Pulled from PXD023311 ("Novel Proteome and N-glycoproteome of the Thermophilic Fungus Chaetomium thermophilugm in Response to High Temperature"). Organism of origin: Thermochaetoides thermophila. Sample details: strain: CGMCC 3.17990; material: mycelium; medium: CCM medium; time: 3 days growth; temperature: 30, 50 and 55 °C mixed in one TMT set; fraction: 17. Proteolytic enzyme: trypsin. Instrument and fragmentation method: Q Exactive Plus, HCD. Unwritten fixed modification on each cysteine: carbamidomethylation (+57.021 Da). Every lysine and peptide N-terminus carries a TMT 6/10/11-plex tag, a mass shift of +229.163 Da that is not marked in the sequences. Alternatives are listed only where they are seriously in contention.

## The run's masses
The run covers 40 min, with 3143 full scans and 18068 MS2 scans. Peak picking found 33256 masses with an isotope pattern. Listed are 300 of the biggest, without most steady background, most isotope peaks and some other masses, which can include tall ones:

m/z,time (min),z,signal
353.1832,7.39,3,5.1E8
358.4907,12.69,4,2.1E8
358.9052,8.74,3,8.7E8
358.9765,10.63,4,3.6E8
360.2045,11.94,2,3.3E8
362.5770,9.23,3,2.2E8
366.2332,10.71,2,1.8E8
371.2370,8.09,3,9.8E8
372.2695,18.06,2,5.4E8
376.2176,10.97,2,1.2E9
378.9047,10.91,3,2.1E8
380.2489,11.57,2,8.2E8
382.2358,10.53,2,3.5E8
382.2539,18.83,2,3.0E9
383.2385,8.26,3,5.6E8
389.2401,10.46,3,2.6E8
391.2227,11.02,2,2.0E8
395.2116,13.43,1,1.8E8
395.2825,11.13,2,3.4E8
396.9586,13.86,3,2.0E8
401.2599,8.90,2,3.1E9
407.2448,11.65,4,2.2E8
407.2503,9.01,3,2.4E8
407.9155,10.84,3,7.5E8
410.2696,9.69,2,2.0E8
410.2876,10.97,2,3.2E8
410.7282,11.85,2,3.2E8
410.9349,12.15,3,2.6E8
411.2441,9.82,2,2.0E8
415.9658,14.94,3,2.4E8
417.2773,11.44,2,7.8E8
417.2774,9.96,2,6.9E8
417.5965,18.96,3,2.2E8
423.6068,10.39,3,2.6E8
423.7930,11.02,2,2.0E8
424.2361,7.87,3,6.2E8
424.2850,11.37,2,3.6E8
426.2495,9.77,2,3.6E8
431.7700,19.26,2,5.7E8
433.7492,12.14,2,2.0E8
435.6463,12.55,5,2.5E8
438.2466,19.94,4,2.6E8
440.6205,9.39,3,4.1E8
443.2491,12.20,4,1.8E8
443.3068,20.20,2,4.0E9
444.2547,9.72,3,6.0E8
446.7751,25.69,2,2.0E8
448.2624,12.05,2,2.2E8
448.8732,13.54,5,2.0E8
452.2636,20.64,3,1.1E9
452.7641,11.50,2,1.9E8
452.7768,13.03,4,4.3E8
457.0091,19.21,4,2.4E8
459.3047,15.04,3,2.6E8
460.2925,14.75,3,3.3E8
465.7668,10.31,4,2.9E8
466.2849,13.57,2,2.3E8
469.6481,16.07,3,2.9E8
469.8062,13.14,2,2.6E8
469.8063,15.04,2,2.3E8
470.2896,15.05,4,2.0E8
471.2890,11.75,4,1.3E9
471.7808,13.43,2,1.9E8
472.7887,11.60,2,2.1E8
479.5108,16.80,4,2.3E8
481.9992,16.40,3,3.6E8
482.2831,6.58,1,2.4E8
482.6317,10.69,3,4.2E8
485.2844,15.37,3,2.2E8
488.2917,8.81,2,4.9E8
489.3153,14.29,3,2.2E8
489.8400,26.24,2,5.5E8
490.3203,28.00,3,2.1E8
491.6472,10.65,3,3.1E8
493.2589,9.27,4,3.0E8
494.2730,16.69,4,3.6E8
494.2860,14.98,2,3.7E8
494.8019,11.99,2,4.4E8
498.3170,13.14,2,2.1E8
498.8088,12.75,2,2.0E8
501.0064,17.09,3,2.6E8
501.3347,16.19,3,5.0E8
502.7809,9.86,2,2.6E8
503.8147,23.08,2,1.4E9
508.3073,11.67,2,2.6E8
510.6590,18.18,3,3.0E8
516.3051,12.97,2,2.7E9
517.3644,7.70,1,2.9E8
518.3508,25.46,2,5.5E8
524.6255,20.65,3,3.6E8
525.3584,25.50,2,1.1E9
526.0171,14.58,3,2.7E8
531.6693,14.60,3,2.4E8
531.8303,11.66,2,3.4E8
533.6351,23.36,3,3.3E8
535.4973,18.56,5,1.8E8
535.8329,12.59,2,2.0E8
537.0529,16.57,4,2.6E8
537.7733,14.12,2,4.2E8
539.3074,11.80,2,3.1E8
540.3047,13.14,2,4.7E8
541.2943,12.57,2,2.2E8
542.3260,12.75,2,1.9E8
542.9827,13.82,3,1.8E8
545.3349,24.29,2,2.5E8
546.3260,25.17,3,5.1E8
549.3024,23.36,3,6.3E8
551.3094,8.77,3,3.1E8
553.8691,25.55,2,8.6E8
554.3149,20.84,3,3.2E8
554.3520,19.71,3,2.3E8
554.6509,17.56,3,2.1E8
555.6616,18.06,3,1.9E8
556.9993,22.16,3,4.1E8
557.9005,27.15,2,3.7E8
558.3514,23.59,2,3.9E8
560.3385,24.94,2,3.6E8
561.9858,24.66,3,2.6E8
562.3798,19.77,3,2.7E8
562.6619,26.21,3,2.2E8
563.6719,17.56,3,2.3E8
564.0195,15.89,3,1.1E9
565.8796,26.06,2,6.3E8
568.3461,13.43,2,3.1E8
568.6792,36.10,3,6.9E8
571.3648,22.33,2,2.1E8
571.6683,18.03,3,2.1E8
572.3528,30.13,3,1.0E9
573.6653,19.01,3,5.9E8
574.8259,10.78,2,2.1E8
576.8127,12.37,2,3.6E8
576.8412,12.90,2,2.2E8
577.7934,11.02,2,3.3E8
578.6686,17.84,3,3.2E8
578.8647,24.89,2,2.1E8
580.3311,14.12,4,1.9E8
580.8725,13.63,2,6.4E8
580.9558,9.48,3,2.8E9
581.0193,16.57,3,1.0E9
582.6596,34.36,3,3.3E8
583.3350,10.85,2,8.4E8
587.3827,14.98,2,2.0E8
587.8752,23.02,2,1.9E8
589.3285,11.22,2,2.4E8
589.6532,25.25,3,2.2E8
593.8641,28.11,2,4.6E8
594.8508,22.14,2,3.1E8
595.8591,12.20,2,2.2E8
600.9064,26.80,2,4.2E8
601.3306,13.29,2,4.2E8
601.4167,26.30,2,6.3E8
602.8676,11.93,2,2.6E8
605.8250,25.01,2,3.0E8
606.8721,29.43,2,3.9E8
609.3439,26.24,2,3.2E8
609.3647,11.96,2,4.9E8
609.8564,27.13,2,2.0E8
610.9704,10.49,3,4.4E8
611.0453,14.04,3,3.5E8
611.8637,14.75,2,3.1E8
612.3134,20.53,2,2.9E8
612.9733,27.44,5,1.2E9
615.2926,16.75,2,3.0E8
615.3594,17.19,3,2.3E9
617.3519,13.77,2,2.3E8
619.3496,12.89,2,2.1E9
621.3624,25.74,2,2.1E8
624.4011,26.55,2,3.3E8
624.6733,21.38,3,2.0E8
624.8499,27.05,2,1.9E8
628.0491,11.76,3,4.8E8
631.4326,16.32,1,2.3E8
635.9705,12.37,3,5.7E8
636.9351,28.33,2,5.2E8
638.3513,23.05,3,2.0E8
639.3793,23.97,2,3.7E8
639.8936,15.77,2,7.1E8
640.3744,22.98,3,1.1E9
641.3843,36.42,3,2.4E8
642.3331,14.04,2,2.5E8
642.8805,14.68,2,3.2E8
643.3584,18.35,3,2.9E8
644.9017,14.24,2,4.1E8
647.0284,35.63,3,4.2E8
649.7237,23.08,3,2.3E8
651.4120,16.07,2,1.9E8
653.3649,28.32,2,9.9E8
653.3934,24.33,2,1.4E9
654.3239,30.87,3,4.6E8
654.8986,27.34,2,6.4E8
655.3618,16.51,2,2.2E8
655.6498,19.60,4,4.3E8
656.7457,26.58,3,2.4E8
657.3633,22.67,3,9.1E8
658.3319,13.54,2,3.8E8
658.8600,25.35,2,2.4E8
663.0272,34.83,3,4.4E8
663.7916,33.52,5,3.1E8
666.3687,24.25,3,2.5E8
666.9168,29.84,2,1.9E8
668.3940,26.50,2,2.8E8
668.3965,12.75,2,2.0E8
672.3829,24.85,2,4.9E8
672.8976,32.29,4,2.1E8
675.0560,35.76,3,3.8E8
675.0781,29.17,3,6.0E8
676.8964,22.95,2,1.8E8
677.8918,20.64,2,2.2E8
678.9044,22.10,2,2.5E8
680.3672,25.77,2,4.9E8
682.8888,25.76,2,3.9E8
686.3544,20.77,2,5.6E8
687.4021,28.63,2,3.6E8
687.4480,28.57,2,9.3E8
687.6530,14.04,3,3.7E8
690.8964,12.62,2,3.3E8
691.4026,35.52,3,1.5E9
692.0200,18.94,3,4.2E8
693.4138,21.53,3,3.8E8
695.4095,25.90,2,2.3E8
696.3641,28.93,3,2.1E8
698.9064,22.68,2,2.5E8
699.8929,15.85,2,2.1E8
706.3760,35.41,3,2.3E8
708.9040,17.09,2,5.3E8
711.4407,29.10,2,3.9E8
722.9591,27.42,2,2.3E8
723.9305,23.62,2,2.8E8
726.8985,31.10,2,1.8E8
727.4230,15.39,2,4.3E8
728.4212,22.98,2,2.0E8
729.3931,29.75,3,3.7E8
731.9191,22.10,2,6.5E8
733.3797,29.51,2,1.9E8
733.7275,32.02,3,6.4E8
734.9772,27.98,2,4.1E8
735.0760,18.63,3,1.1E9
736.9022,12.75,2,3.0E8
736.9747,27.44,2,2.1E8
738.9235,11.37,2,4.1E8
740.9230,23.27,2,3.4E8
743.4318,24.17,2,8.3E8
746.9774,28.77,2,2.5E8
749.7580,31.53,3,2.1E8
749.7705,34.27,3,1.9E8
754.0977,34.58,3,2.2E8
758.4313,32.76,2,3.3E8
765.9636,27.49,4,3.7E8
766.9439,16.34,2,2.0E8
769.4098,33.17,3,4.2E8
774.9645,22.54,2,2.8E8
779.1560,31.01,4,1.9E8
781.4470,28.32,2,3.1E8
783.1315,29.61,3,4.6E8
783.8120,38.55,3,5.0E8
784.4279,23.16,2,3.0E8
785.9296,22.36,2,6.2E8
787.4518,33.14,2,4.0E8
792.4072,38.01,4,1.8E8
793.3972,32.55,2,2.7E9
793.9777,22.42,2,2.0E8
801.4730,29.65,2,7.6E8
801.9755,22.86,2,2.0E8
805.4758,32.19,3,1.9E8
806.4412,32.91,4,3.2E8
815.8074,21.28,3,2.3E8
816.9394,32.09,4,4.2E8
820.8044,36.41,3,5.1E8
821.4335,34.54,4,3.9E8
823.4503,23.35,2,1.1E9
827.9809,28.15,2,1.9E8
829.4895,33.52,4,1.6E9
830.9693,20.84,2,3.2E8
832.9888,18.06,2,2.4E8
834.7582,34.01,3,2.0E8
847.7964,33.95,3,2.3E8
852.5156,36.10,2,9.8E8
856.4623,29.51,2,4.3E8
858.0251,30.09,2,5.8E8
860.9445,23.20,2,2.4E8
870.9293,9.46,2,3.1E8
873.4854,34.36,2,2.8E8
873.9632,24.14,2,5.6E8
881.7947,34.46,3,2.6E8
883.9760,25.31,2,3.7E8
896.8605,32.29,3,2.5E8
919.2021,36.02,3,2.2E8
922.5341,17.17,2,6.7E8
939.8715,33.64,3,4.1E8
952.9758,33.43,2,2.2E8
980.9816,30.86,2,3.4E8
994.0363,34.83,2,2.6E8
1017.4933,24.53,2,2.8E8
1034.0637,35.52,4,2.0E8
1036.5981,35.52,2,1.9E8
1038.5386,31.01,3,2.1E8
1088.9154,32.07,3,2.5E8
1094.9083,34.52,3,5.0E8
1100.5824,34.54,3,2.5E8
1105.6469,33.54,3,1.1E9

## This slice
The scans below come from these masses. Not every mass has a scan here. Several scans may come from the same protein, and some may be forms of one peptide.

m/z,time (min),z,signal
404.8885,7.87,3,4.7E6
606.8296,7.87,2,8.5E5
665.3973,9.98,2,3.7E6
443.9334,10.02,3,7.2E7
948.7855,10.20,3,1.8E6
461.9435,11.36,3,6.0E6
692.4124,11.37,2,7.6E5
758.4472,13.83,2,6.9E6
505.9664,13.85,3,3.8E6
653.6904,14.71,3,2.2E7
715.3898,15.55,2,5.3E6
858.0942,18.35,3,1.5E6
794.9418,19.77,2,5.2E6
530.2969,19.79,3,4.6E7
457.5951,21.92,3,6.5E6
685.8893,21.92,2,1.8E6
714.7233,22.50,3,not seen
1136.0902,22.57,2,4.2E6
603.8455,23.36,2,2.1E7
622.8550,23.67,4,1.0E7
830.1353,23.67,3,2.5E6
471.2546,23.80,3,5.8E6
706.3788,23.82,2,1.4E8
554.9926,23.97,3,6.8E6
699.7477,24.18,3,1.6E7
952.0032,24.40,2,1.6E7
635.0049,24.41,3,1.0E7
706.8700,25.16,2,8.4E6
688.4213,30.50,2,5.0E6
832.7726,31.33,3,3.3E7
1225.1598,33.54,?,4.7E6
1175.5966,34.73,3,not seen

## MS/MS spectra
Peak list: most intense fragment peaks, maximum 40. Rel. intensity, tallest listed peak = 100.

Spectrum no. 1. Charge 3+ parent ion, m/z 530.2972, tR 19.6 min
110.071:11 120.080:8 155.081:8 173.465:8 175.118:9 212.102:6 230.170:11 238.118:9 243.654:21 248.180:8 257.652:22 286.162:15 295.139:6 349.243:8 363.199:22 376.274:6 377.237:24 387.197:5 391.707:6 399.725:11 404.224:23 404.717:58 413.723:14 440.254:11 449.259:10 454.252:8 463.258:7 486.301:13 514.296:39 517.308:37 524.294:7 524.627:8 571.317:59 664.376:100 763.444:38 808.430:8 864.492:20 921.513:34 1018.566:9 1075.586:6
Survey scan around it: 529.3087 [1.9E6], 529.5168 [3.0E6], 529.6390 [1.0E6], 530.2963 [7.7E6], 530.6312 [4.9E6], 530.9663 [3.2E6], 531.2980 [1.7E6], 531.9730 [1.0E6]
Rank 1: FHGPGTVFIQTR [0.99]
Fragment matches: 110.071 imm(H), 120.080 imm(F), 155.081 int GP, 175.118 y1, 212.102 int GPG, 230.170 tag ion, 257.652 b2++, 286.162 b3++, 349.243 a1, 363.199 b5++, 377.237 b1, 387.197 y3-NH3, 404.224 y3, 404.717 b6-H2O++, 413.723 b6++, 454.252 b7-H2O++, 463.258 b7++, 486.301 a2, 514.296 b2, 517.308 y4, 524.294 p-H2O+++, 524.627 p-NH3+++, 571.317 b3, 664.376 y5, 763.444 y6, 808.430 b6-H2O, 864.492 y7, 921.513 y8, 1018.566 y9, 1075.586 y10

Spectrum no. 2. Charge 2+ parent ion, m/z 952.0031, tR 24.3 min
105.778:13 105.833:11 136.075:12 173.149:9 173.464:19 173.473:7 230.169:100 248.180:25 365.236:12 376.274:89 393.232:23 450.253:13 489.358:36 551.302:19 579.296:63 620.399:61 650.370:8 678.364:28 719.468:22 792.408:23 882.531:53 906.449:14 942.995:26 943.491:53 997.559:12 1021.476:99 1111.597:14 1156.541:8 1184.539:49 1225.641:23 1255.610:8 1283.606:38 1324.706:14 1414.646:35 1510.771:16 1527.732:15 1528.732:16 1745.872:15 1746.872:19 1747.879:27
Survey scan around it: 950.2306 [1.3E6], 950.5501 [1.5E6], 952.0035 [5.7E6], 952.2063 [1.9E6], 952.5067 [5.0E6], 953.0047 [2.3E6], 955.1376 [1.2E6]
Rank 1: YGEVNNDYVMIK [0.99]
Fragment matches: 136.075 imm(Y), 230.169 tag ion, 365.236 a1, 376.274 y1, 393.232 b1, 450.253 b2, 489.358 y2, 551.302 a3, 579.296 b3, 620.399 y3, 650.370 a4, 678.364 b4, 719.468 y4, 792.408 b5, 882.531 y5, 906.449 b6, 942.995 p-H2O++, 943.491 p-NH3++, 997.559 y6, 1021.476 b7, 1111.597 y7, 1156.541 a8, 1184.539 b8, 1225.641 y8, 1255.610 a9, 1283.606 b9, 1324.706 y9, 1414.646 b10, 1510.771 y11, 1527.732 b11, 1528.732 b11 isotope

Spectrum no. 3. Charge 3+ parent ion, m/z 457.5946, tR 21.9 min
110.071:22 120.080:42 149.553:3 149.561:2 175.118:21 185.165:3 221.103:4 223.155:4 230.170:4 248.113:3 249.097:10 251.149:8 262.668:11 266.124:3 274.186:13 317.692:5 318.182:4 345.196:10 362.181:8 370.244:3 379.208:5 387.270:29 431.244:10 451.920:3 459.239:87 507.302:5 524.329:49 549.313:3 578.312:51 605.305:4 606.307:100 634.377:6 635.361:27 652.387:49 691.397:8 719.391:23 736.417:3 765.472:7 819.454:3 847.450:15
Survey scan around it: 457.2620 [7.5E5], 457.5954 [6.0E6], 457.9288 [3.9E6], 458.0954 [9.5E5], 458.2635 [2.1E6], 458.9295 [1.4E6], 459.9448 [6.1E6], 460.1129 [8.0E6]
Rank 1: DNFIQHLVR [0.99]
Fragment matches: 110.071 imm(H), 120.080 imm(F), 175.118 y1, 223.155 int HL-CO, 230.170 tag ion, 251.149 int HL, 262.668 y4++, 266.124 int QH, 274.186 y2, 318.182 y5-NH3++, 345.196 b1, 370.244 y3-NH3, 379.208 int IQH, 387.270 y3, 431.244 a2, 451.920 p-NH3+++, 459.239 b2, 507.302 y4-NH3, 524.329 y4, 578.312 a3, 606.307 b3, 635.361 y5-NH3, 652.387 y5, 691.397 a4, 719.391 b4, 765.472 y6, 819.454 a5, 847.450 b5

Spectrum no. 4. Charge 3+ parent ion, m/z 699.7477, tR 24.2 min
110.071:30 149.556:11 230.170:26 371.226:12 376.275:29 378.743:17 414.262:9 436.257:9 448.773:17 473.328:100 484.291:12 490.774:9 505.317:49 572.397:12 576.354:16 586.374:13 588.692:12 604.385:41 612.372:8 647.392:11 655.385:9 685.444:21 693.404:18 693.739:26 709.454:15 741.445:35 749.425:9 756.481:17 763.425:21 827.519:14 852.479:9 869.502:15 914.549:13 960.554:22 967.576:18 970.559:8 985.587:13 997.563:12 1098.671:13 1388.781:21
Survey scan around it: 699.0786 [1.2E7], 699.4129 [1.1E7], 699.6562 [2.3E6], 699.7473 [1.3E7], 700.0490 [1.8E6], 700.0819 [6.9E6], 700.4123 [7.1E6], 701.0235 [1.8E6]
Rank 1: TIISSTGALSLDHVPK [0.90]
Fragment matches: 110.071 imm(H), 230.170 tag ion, 376.275 y1, 473.328 y2, 572.397 y3, 693.739 p-H2O+++, 709.454 y4, 763.425 b13++, 852.479 b15-H2O++, 960.554 b8, 1388.781 b12

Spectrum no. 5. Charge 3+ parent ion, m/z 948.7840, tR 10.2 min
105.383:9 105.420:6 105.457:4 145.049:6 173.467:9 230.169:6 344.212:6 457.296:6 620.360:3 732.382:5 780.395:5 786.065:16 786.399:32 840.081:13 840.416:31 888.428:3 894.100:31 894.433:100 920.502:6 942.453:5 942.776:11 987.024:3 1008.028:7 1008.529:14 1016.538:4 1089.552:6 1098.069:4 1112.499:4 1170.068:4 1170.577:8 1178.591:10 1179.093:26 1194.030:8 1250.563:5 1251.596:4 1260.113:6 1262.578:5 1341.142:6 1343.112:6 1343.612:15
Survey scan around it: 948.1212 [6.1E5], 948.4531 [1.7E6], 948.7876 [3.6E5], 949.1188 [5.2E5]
Rank 1: no peptide assigned

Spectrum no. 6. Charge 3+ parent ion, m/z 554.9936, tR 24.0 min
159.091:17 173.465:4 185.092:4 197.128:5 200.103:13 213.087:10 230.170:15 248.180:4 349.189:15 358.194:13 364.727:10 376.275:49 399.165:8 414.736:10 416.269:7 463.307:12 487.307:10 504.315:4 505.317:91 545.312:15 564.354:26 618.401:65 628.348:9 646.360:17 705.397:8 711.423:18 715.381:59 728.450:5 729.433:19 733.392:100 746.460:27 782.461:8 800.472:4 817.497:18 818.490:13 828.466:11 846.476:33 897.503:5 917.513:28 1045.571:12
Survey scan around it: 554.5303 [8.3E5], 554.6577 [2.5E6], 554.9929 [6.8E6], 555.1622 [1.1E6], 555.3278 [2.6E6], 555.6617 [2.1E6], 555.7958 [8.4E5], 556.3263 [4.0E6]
Rank 1: SVETSIAQLEK [0.99]
Fragment matches: 200.103 int AQ, 230.170 tag ion, 364.727 y4-H2O++, 376.275 y1, 416.269 b2, 487.307 y2-H2O, 505.317 y2, 545.312 b3, 618.401 y3, 628.348 b4-H2O, 646.360 b4, 705.397 a5, 715.381 b5-H2O, 728.450 y4-H2O, 729.433 y4-NH3, 733.392 b5, 746.460 y4, 800.472 y5-NH3, 817.497 y5, 828.466 b6-H2O, 846.476 b6, 917.513 b7, 1045.571 b8

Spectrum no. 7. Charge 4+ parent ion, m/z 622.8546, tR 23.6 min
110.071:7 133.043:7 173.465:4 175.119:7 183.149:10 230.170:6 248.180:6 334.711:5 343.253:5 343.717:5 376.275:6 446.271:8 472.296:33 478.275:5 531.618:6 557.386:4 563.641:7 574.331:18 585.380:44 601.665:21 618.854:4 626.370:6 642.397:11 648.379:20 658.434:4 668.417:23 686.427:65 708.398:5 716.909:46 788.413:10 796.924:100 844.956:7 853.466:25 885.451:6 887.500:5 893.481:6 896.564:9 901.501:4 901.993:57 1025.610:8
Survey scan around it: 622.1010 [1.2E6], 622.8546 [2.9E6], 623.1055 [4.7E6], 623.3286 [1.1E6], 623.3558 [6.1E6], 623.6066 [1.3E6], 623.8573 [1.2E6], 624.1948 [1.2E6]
Rank 1: LELTPICHNRPQIIQALSR [0.99]
Fragment matches: 110.071 imm(H), 133.043 imm(C(cam)), 175.119 y1, 230.170 tag ion, 343.253 b1, 446.271 y4, 472.296 b2, 478.275 y12+++, 531.618 y13+++, 557.386 a3, 563.641 b12+++, 574.331 y5, 585.380 b3, 601.665 y15+++, 648.379 y11++, 658.434 a4, 668.417 b4-H2O, 686.427 b4, 708.398 y12-NH3++, 716.909 y12++, 788.413 y13-NH3++, 796.924 y13++, 844.956 b12++, 853.466 y14++, 893.481 y15-NH3++, 896.564 b6, 901.501 b13++, 901.993 y15++, 1025.610 y9

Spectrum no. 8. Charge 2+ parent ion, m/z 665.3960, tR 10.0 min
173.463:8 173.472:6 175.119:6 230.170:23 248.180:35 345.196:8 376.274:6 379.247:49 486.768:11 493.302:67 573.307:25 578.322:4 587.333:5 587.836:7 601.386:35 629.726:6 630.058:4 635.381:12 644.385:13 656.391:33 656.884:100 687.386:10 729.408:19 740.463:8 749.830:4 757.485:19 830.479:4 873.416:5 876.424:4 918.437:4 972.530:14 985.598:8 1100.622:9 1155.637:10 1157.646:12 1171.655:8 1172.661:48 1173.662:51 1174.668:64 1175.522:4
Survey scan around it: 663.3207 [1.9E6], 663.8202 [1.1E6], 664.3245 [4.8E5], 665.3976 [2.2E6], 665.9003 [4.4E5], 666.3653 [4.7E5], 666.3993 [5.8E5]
Rank 1: DLDRPGAK [0.95]
Fragment matches: 230.170 tag ion, 345.196 b1, 376.274 y1, 379.247 y5++, 493.302 y7++, 573.307 b3, 601.386 y4, 656.391 p-H2O++, 656.884 p-NH3++, 729.408 b4, 740.463 y5-NH3, 757.485 y5, 985.598 y7

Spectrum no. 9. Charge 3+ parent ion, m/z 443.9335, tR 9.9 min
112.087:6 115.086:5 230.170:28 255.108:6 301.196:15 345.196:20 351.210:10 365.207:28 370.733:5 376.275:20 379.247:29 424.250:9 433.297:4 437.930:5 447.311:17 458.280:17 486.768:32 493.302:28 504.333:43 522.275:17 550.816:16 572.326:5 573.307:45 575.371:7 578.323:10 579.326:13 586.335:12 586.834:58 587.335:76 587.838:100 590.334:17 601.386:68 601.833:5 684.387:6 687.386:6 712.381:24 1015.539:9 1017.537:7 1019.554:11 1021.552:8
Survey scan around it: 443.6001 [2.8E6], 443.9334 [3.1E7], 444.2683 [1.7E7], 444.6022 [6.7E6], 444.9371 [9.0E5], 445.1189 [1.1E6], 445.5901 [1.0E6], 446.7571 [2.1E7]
The same neutral mass as scan 8, at another charge and at about the same time. Recurring here: that scan's b1, b3, y1, y4, y5++ and y7++.
Rank 1: DLDRPGAK [0.99]
Fragment matches: 112.087 imm(R-NH3), 230.170 tag ion, 301.196 y4++, 345.196 b1, 365.207 b4++, 370.733 y5-NH3++, 376.275 y1, 379.247 y5++, 437.930 p-H2O+++, 447.311 y2, 458.280 b2, 493.302 y7++, 504.333 y3, 573.307 b3, 601.386 y4, 712.381 b4-NH3

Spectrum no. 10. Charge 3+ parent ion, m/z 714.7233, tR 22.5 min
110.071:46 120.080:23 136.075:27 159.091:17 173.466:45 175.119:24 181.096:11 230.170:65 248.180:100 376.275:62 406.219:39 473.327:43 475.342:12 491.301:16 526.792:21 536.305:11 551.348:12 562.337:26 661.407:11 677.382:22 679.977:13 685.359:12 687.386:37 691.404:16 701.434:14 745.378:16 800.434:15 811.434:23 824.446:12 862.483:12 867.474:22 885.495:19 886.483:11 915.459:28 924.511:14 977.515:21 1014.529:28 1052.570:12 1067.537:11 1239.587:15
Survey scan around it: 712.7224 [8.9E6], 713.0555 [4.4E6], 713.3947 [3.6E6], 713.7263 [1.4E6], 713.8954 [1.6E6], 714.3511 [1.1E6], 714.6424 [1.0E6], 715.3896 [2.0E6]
Rank 1: AHLMEIQIN[Deamidated]GGSVADK [0.99]
Fragment matches: 110.071 imm(H), 230.170 tag ion, 376.275 y1, 406.219 b5++, 491.301 y2, 526.792 b7++, 551.348 b3, 562.337 y3, 661.407 y4, 811.434 b5, 862.483 y7, 924.511 b6, 977.515 y8, 1052.570 b7

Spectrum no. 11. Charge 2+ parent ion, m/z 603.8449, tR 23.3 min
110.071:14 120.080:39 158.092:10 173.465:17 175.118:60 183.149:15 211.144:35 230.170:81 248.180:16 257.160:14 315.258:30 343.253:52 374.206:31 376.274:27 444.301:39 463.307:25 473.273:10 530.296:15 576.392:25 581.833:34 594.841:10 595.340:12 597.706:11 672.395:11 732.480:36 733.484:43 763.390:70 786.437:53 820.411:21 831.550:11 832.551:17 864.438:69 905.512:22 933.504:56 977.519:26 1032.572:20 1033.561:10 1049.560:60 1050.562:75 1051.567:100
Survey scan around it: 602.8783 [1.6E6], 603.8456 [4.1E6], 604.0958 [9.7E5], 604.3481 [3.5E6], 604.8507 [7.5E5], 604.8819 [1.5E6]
Rank 1: ITPMGGFVR [0.99]
Fragment matches: 120.080 imm(F), 158.092 y1-NH3, 175.118 y1, 230.170 tag ion, 257.160 y2-NH3, 315.258 a1, 343.253 b1, 444.301 b2, 594.841 p-H2O++, 595.340 p-H2O++ isotope, 672.395 b4, 763.390 y7, 786.437 b6, 864.438 y8, 905.512 a7, 933.504 b7, 1032.572 b8

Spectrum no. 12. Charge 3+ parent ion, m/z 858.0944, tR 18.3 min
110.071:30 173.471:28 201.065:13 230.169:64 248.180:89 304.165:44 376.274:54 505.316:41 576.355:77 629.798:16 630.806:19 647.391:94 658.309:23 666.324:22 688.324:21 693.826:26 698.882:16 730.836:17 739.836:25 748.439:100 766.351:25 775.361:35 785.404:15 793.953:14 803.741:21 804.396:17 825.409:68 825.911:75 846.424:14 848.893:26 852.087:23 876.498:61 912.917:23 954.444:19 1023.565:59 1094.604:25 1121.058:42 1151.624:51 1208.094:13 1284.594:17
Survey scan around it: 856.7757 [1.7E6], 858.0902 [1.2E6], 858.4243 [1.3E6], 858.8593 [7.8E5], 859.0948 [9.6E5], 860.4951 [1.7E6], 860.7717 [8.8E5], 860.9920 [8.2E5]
Rank 1: W[Dioxidation]IDTSSEFGHGAFQTAAEK [0.80]
Fragment matches: 110.071 imm(H), 230.169 tag ion, 376.274 y1, 505.316 y2, 576.355 y3, 647.391 y4, 730.836 b11-H2O++, 739.836 b11++, 748.439 y5, 766.351 b12-H2O++, 775.361 b12++, 846.424 b5-H2O, 848.893 b13++, 852.087 p-H2O+++, 876.498 y6, 912.917 b14++, 954.444 b15-H2O++, 1023.565 y7, 1094.604 y8, 1151.624 y9, 1284.594 b9

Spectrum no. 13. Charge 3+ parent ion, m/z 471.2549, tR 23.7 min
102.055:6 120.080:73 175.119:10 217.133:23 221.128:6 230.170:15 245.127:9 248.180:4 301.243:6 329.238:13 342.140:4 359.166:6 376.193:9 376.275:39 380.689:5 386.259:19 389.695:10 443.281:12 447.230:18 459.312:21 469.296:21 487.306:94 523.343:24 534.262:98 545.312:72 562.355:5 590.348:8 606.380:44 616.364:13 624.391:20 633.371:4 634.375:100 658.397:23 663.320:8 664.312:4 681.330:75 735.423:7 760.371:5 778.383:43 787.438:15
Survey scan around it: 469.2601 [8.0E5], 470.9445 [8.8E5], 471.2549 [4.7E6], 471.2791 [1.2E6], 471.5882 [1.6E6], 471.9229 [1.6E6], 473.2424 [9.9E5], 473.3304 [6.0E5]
Rank 1: VGTFPFSANSR [0.99]
Fragment matches: 120.080 imm(F), 175.119 y1, 230.170 tag ion, 245.127 y2-NH3, 301.243 a1, 329.238 b1, 359.166 y3-NH3, 376.193 y3, 380.689 y7-H2O++, 386.259 b2, 389.695 y7++, 447.230 y4, 459.312 a3, 469.296 b3-H2O, 487.306 b3, 534.262 y5, 606.380 a4, 616.364 b4-H2O, 634.375 b4, 663.320 y6-H2O, 681.330 y6, 760.371 y7-H2O, 778.383 y7
Probably co-isolated: VTDIETFK (3+), giving 376.275 y1, 523.343 y2, 545.312 b3, 624.391 y3, 658.397 b4, 787.438 b5

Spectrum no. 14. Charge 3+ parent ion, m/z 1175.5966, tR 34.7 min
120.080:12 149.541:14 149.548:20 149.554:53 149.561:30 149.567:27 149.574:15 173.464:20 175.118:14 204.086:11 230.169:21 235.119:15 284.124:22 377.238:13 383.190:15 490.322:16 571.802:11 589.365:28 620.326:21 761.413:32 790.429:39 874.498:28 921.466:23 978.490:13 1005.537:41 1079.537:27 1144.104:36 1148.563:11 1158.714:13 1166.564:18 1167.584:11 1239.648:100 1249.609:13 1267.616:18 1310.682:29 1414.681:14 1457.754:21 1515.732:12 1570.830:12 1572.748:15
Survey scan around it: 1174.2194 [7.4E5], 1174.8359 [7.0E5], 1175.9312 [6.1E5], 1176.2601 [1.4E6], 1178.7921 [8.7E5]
Rank 1: FLAGGDMGTSTFTGPGEVLFAPHMLGDITSLR [0.99]
Fragment matches: 120.080 imm(F), 175.118 y1, 230.169 tag ion, 235.119 int PH, 284.124 int PGE, 377.238 b1, 383.190 int PGEV, 490.322 b2, 571.802 y10++, 589.365 y5, 620.326 y11++, 761.413 y7, 790.429 b6, 874.498 y8, 921.466 b7, 978.490 b8, 1005.537 y9, 1079.537 b9, 1148.563 b10-H2O, 1166.564 b10, 1239.648 y11, 1249.609 b11-H2O, 1267.616 b11, 1310.682 y12, 1414.681 b12, 1457.754 y13, 1515.732 b13, 1570.830 y14, 1572.748 b14

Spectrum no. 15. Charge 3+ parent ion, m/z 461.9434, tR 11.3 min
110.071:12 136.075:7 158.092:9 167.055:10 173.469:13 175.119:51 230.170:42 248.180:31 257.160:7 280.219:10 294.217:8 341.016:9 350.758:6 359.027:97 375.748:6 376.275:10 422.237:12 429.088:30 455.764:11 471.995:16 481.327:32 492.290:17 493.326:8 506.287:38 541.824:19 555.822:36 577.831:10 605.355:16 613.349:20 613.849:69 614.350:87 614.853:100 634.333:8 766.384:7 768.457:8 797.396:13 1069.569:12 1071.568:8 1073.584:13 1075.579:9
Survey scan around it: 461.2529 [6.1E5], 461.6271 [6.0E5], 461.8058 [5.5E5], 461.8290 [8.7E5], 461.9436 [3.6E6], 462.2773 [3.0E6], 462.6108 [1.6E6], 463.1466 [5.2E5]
Rank 1: KYCTVVR [0.99]
Fragment matches: 136.075 imm(Y), 158.092 y1-NH3, 175.119 y1, 230.170 tag ion, 257.160 y2-NH3, 294.217 b1++, 375.748 b2++, 455.764 b3++, 506.287 b4++, 555.822 b5++, 605.355 b6++, 634.333 y5, 797.396 y6

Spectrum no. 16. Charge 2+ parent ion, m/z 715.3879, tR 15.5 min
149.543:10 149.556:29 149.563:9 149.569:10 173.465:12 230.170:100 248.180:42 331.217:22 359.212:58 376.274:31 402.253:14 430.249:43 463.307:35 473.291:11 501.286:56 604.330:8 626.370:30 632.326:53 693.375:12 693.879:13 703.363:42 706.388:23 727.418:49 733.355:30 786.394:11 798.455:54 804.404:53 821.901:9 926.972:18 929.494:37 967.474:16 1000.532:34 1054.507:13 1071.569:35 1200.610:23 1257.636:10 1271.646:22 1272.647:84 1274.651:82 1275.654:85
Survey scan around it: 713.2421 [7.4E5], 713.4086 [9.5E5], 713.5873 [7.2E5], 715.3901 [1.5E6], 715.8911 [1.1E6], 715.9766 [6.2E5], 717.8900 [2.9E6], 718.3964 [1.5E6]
Rank 1: EAAMATYSK [0.99]
Fragment matches: 230.170 tag ion, 331.217 a1, 359.212 b1, 376.274 y1, 402.253 a2, 430.249 b2, 463.307 y2, 473.291 a3, 501.286 b3, 604.330 a4, 626.370 y3, 632.326 b4, 703.363 b5, 706.388 p-H2O++, 727.418 y4, 786.394 b6-H2O, 798.455 y5, 804.404 b6, 929.494 y6, 967.474 b7, 1000.532 y7, 1054.507 b8, 1071.569 y8

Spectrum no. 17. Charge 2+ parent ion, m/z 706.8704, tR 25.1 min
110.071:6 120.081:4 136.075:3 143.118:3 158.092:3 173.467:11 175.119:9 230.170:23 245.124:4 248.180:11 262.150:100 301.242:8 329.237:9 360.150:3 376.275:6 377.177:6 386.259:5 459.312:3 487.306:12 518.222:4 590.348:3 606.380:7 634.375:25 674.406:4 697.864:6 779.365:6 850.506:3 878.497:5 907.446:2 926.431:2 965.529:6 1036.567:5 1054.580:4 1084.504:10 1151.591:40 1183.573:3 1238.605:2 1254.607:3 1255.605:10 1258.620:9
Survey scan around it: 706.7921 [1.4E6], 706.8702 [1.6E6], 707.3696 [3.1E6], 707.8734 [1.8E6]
Against scan 13, the neutral mass is about 0.98 Da heavier. The peaks in common include that scan's b1, b2, b3, b4 and y1. Shifted by that mass: that scan's y3 to 377.177, y7 to 779.365.
Rank 1: VGTFPFSAN[Deamidated]SR [0.99]
Fragment matches: 120.081 imm(F), 158.092 y1-NH3, 175.119 y1, 230.170 tag ion, 245.124 y2-NH3, 262.150 y2, 301.242 a1, 329.237 b1, 360.150 y3-NH3, 377.177 y3, 386.259 b2, 459.312 a3, 487.306 b3, 518.222 y5-NH3, 606.380 a4, 634.375 b4, 697.864 p-H2O++, 779.365 y7, 850.506 a6, 878.497 b6, 926.431 y8, 965.529 b7, 1036.567 b8, 1084.504 y10, 1151.591 b9

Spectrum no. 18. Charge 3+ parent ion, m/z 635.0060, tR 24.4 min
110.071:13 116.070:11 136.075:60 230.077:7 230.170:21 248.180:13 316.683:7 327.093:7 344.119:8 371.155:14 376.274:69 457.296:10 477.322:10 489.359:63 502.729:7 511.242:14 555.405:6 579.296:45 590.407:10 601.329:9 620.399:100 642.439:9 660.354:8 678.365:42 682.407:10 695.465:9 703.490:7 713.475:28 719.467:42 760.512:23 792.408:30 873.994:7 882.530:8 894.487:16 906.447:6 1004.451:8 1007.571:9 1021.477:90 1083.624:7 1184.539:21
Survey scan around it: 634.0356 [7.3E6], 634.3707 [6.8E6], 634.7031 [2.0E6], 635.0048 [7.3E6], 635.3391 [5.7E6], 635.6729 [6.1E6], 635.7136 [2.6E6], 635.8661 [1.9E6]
The same neutral mass as scan 2, in a different charge state and at about the same time. Shared peaks include scan 2's b6, b7, b8, y1, y2, y3, y4 and y5.
Rank 1: YGEVNNDYVMIK [0.99]
Fragment matches: 136.075 imm(Y), 230.077 int ND, 230.170 tag ion, 344.119 int NND, 376.274 y1, 489.359 y2, 579.296 b3, 620.399 y3, 660.354 b4-H2O, 678.365 b4, 719.467 y4, 792.408 b5, 882.530 y5, 906.447 b6, 1004.451 b7-NH3, 1021.477 b7, 1184.539 b8
Probably co-isolated: NLPQPDLHGLITK (3+), giving 457.296 b2, 477.322 y2, 590.407 y3, 682.407 b4, 703.490 y4, 760.512 y5, 894.487 b6, 1007.571 b7

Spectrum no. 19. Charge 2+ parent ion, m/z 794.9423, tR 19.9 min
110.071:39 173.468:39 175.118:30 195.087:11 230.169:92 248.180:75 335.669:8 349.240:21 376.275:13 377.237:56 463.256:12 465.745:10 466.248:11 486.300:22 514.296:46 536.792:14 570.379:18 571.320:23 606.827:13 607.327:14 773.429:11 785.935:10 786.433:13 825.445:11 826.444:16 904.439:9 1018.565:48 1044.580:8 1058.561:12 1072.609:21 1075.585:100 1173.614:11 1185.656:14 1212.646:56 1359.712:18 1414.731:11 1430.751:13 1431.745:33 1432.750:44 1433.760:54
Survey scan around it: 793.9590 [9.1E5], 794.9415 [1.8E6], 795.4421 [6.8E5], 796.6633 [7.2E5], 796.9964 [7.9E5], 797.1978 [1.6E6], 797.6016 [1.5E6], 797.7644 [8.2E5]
The same neutral mass as scan 1, in a different charge state and at about the same time. Recurring here: scan 1's b1, b2, b3, b7++, y1, y9 and y10.
Rank 1: FHGPGTVFIQTR [0.99]
Fragment matches: 110.071 imm(H), 175.118 y1, 195.087 int HG, 230.169 tag ion, 349.240 a1, 377.237 b1, 463.256 b7++, 486.300 a2, 514.296 b2, 536.792 b8++, 571.320 b3, 606.827 y11++, 607.327 y11++ isotope, 785.935 p-H2O++, 786.433 p-NH3++, 826.444 b6, 1018.565 y9, 1058.561 y10-NH3, 1075.585 y10, 1185.656 b9, 1212.646 y11

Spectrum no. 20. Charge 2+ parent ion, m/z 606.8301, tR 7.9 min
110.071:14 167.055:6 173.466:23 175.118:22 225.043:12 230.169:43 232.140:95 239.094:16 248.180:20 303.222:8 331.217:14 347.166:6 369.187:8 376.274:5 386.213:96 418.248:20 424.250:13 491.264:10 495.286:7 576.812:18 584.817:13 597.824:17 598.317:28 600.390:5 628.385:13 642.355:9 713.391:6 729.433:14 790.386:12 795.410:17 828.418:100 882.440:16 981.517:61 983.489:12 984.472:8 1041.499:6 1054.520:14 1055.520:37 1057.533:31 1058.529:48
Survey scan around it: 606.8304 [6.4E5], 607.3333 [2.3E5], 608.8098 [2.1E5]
Rank 1: TSPLTHDGR [0.99]
Fragment matches: 110.071 imm(H), 175.118 y1, 230.169 tag ion, 232.140 y2, 303.222 a1, 331.217 b1, 347.166 y3, 418.248 b2, 491.264 b7++, 597.824 p-H2O++, 598.317 p-NH3++, 600.390 a4, 628.385 b4, 729.433 b5, 795.410 y7, 882.440 y8, 981.517 b7

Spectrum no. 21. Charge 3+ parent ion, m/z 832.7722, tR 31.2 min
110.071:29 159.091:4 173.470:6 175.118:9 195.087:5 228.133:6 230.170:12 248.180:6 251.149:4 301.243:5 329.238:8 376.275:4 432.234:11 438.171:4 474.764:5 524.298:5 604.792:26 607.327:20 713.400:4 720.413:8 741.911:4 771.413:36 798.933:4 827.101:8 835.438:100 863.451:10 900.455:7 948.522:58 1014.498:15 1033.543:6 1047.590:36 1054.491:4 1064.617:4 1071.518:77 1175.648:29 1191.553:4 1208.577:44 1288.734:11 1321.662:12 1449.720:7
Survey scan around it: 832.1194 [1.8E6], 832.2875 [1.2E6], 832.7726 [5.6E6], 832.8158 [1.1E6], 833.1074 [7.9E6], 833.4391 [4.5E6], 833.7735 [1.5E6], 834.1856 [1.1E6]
Rank 1: VYDLDIVQLHGNEPLEWAR [0.99]
Fragment matches: 110.071 imm(H), 159.091 imm(W), 175.118 y1, 195.087 int HG, 228.133 int VQ, 230.170 tag ion, 251.149 int LH, 301.243 a1, 329.238 b1, 432.234 y3, 438.171 int HGNE, 604.792 y10++, 607.327 b3, 713.400 b10++, 720.413 b4, 741.911 b11++, 771.413 y6, 798.933 b12++, 827.101 p-NH3+++, 835.438 b5, 863.451 b13++, 900.455 y7, 948.522 b6, 1014.498 y8, 1047.590 b7, 1054.491 y9-NH3, 1071.518 y9, 1175.648 b8, 1191.553 y10-NH3, 1208.577 y10, 1288.734 b9, 1321.662 y11, 1449.720 y12

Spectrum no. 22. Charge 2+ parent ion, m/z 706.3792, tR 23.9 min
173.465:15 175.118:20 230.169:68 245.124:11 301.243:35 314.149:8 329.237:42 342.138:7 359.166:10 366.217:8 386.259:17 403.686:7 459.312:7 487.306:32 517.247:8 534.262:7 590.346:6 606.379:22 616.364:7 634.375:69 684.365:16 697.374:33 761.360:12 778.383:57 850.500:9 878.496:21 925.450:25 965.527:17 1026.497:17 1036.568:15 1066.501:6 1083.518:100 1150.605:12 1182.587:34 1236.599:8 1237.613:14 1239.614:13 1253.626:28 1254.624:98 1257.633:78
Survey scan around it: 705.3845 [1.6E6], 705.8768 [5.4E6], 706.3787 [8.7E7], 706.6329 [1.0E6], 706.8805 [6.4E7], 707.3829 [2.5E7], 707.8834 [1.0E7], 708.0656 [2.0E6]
The same neutral mass as scan 13, in a different charge state and at about the same time. Recurring here: scan 13's b1, b2, b3, b4, y1, y5 and y7.
Rank 1: VGTFPFSANSR [0.99]
Fragment matches: 175.118 y1, 230.169 tag ion, 245.124 y2-NH3, 301.243 a1, 329.237 b1, 359.166 y3-NH3, 386.259 b2, 459.312 a3, 487.306 b3, 534.262 y5, 606.379 a4, 616.364 b4-H2O, 634.375 b4, 697.374 p-H2O++, 761.360 y7-NH3, 778.383 y7, 850.500 a6, 878.496 b6, 925.450 y8, 965.527 b7, 1026.497 y9, 1036.568 b8, 1066.501 y10-NH3, 1083.518 y10, 1150.605 b9

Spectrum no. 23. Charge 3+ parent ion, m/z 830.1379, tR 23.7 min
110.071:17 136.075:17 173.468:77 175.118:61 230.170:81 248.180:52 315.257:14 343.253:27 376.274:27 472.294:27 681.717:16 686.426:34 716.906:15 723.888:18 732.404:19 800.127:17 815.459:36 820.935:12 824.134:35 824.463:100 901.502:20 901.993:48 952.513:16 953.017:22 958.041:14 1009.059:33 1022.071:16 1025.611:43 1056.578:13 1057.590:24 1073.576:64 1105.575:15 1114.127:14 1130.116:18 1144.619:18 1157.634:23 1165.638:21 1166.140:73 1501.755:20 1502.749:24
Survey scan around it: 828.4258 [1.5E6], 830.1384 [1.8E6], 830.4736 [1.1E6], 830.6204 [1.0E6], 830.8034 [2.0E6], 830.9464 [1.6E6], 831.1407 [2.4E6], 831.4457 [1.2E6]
Same neutral mass as scan 7, in a different charge state and at about the same time. The peaks in common include scan 7's b1, b2, b4, b13++, y1, y9, y12++ and y15++.
Rank 1: LELTPICHNRPQIIQALSR [0.99]
Fragment matches: 110.071 imm(H), 175.118 y1, 230.170 tag ion, 315.257 a1, 343.253 b1, 472.294 b2, 686.426 b4, 716.906 y12++, 723.888 b10-NH3++, 732.404 b10++, 824.134 p-H2O+++, 824.463 p-NH3+++, 901.502 b13++, 901.993 y15++, 952.513 y16++, 953.017 y16++ isotope, 958.041 b14++, 1009.059 y17++, 1022.071 b15++, 1025.611 y9, 1056.578 b7, 1057.590 b16++, 1073.576 y18++, 1114.127 b17++, 1157.634 b18++

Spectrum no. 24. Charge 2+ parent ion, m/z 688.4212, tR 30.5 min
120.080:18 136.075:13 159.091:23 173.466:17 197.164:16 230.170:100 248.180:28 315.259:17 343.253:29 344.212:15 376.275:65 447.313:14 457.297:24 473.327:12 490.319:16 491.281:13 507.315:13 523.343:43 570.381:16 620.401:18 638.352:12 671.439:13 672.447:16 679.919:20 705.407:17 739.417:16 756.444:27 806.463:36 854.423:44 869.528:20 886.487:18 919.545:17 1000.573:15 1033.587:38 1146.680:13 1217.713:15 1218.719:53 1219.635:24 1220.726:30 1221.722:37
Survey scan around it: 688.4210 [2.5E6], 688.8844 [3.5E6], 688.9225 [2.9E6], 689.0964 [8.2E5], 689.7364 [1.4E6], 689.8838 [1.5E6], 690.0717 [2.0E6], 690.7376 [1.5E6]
Rank 1: LNLGQ[Deamidated]LMK [0.98]
Fragment matches: 230.170 tag ion, 315.259 a1, 343.253 b1, 376.275 y1, 457.297 b2, 507.315 y2, 570.381 b3, 620.401 y3, 739.417 b5-NH3, 756.444 b5, 806.463 y5, 869.528 b6, 919.545 y6, 1000.573 b7, 1033.587 y7

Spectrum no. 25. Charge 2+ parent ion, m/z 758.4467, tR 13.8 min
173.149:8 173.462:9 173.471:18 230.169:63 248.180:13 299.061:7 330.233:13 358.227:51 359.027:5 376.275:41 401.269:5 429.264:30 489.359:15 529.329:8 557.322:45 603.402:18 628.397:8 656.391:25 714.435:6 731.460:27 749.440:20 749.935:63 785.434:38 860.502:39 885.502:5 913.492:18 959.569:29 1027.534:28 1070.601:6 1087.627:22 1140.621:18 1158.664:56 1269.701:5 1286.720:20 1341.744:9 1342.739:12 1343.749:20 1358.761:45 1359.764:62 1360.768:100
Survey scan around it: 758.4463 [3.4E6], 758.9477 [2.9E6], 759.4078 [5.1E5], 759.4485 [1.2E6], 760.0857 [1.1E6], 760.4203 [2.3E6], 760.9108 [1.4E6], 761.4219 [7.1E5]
Rank 1: QAQVEQNLK [0.99]
Fragment matches: 230.169 tag ion, 330.233 a1, 358.227 b1, 376.275 y1, 401.269 a2, 429.264 b2, 489.359 y2, 529.329 a3, 557.322 b3, 603.402 y3, 628.397 a4, 656.391 b4, 714.435 y4-NH3, 731.460 y4, 749.440 p-H2O++, 749.935 p-NH3++, 785.434 b5, 860.502 y5, 885.502 a6, 913.492 b6, 959.569 y6, 1027.534 b7, 1070.601 y7-NH3, 1087.627 y7, 1140.621 b8, 1158.664 y8

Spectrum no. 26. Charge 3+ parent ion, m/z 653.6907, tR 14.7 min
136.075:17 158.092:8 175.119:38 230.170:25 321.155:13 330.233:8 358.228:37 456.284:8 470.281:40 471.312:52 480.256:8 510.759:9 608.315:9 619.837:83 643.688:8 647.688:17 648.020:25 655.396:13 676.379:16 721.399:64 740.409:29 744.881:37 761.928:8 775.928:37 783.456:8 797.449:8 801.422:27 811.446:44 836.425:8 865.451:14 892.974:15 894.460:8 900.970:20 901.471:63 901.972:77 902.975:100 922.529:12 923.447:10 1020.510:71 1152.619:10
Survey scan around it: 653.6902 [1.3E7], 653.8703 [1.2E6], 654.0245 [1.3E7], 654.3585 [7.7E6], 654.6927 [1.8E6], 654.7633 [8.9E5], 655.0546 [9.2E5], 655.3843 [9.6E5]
Rank 1: QLPSQRPSDLQAAYR [0.99]
Fragment matches: 136.075 imm(Y), 158.092 y1-NH3, 175.119 y1, 230.170 tag ion, 321.155 y2-NH3, 330.233 a1, 358.228 b1, 470.281 b6++, 471.312 b2, 480.256 y4, 510.759 y9++, 608.315 y5, 619.837 b9++, 647.688 p-H2O+++, 648.020 p-NH3+++, 655.396 b4, 676.379 b10++, 721.399 y6, 740.409 b11++, 744.881 y13++, 775.928 b12++, 783.456 b5, 801.422 y14++, 811.446 b13++, 836.425 y7, 892.974 b14++, 922.529 b6-NH3, 1020.510 y9

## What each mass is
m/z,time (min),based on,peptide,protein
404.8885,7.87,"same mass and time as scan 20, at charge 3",TSPLTHDGR,Multifunctional tryptophan biosynthesis protein (G0SFH6)
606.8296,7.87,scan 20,TSPLTHDGR,Multifunctional tryptophan biosynthesis protein (G0SFH6)
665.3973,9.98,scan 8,DLDRPGAK,Large ribosomal subunit protein uL3 (G0RXW1)
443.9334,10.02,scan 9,DLDRPGAK,Large ribosomal subunit protein uL3 (G0RXW1)
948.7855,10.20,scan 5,unknown,-
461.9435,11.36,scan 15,KYCTVVR,Large ribosomal subunit protein uL3 (G0RXW1)
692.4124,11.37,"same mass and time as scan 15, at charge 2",KYCTVVR,Large ribosomal subunit protein uL3 (G0RXW1)
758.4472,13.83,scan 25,QAQVEQNLK,Structural maintenance of chromosomes protein (G0S6B9)
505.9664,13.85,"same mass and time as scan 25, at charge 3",QAQVEQNLK,Structural maintenance of chromosomes protein (G0S6B9)
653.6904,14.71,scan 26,QLPSQRPSDLQAAYR,Multifunctional tryptophan biosynthesis protein (G0SFH6)
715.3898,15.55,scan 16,EAAMATYSK,CTHT_0048590
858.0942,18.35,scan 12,W[Dioxidation]IDTSSEFGHGAFQTAAEK (uncertain),"Large ribosomal subunit protein uL3 (G0RXW1), if the peptide is right"
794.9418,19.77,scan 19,FHGPGTVFIQTR,"Altered inheritance of mitochondria protein 24, mitochondrial (G0SDC7)"
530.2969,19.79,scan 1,FHGPGTVFIQTR,"Altered inheritance of mitochondria protein 24, mitochondrial (G0SDC7)"
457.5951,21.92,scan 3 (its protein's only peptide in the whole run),DNFIQHLVR,C2H2-type domain-containing protein (G0SBK5) (rests on one peptide)
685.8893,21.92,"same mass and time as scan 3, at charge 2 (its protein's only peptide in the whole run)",DNFIQHLVR,C2H2-type domain-containing protein (G0SBK5) (rests on one peptide)
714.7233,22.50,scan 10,AHLMEIQIN[Deamidated]GGSVADK,Large ribosomal subunit protein uL3 (G0RXW1)
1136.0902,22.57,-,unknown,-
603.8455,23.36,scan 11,ITPMGGFVR,Large ribosomal subunit protein uL3 (G0RXW1)
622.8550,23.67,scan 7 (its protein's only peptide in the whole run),LELTPICHNRPQIIQALSR,CTLH domain-containing protein (G0SFF1) (rests on one peptide)
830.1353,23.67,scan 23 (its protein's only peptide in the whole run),LELTPICHNRPQIIQALSR,CTLH domain-containing protein (G0SFF1) (rests on one peptide)
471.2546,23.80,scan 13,VGTFPFSANSR,CTHT_0048590
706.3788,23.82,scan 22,VGTFPFSANSR,CTHT_0048590
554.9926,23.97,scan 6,SVETSIAQLEK,Structural maintenance of chromosomes protein (G0S6B9)
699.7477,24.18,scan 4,TIISSTGALSLDHVPK,CTHT_0048590
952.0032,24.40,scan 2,YGEVNNDYVMIK,Large ribosomal subunit protein uL3 (G0RXW1)
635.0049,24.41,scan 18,YGEVNNDYVMIK,Large ribosomal subunit protein uL3 (G0RXW1)
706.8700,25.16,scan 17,VGTFPFSAN[Deamidated]SR,CTHT_0048590
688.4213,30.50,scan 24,LNLGQ[Deamidated]LMK,CTHT_0048590
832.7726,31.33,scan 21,VYDLDIVQLHGNEPLEWAR,Multifunctional tryptophan biosynthesis protein (G0SFH6)
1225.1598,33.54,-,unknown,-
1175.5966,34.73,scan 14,FLAGGDMGTSTFTGPGEVLFAPHMLGDITSLR,"Altered inheritance of mitochondria protein 24, mitochondrial (G0SDC7)"

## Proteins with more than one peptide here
- Scans 1, 14 and 19: 2 peptides of Altered inheritance of mitochondria protein 24, mitochondrial (CTHT_0051310, G0SDC7, Chaetomium thermophilum). These scans cover residues 308-339 and 448-459 of its 475 residues.
- Scans 2, 8, 9, 10, 11, 15 and 18: 5 peptides of Large ribosomal subunit protein uL3 (CTHT_0004490, G0RXW1, Chaetomium thermophilum). These scans cover residues 59-66, 154-160, 177-192 and 306-326 of its 392 residues. Scan 12 may belong here too.
- Scans 4, 13, 16, 17, 22 and 24: 4 peptides of Dihydrolipoamide dehydrogenase (CTHT_0048590, G0SB20, Chaetomium thermophilum). These scans cover residues 115-122, 196-211, 414-424 and 492-500 of its 504 residues.
- Scans 6 and 25: 2 peptides of Structural maintenance of chromosomes protein (CTHT_0026200, G0S6B9, Chaetomium thermophilum). These scans cover residues 422-432 and 751-759 of its 1207 residues.
- Scans 20, 21 and 26: 3 peptides of Multifunctional tryptophan biosynthesis protein (CTHT_0070860, G0SFH6, Chaetomium thermophilum). These scans cover residues 127-135, 263-277 and 641-659 of its 775 residues.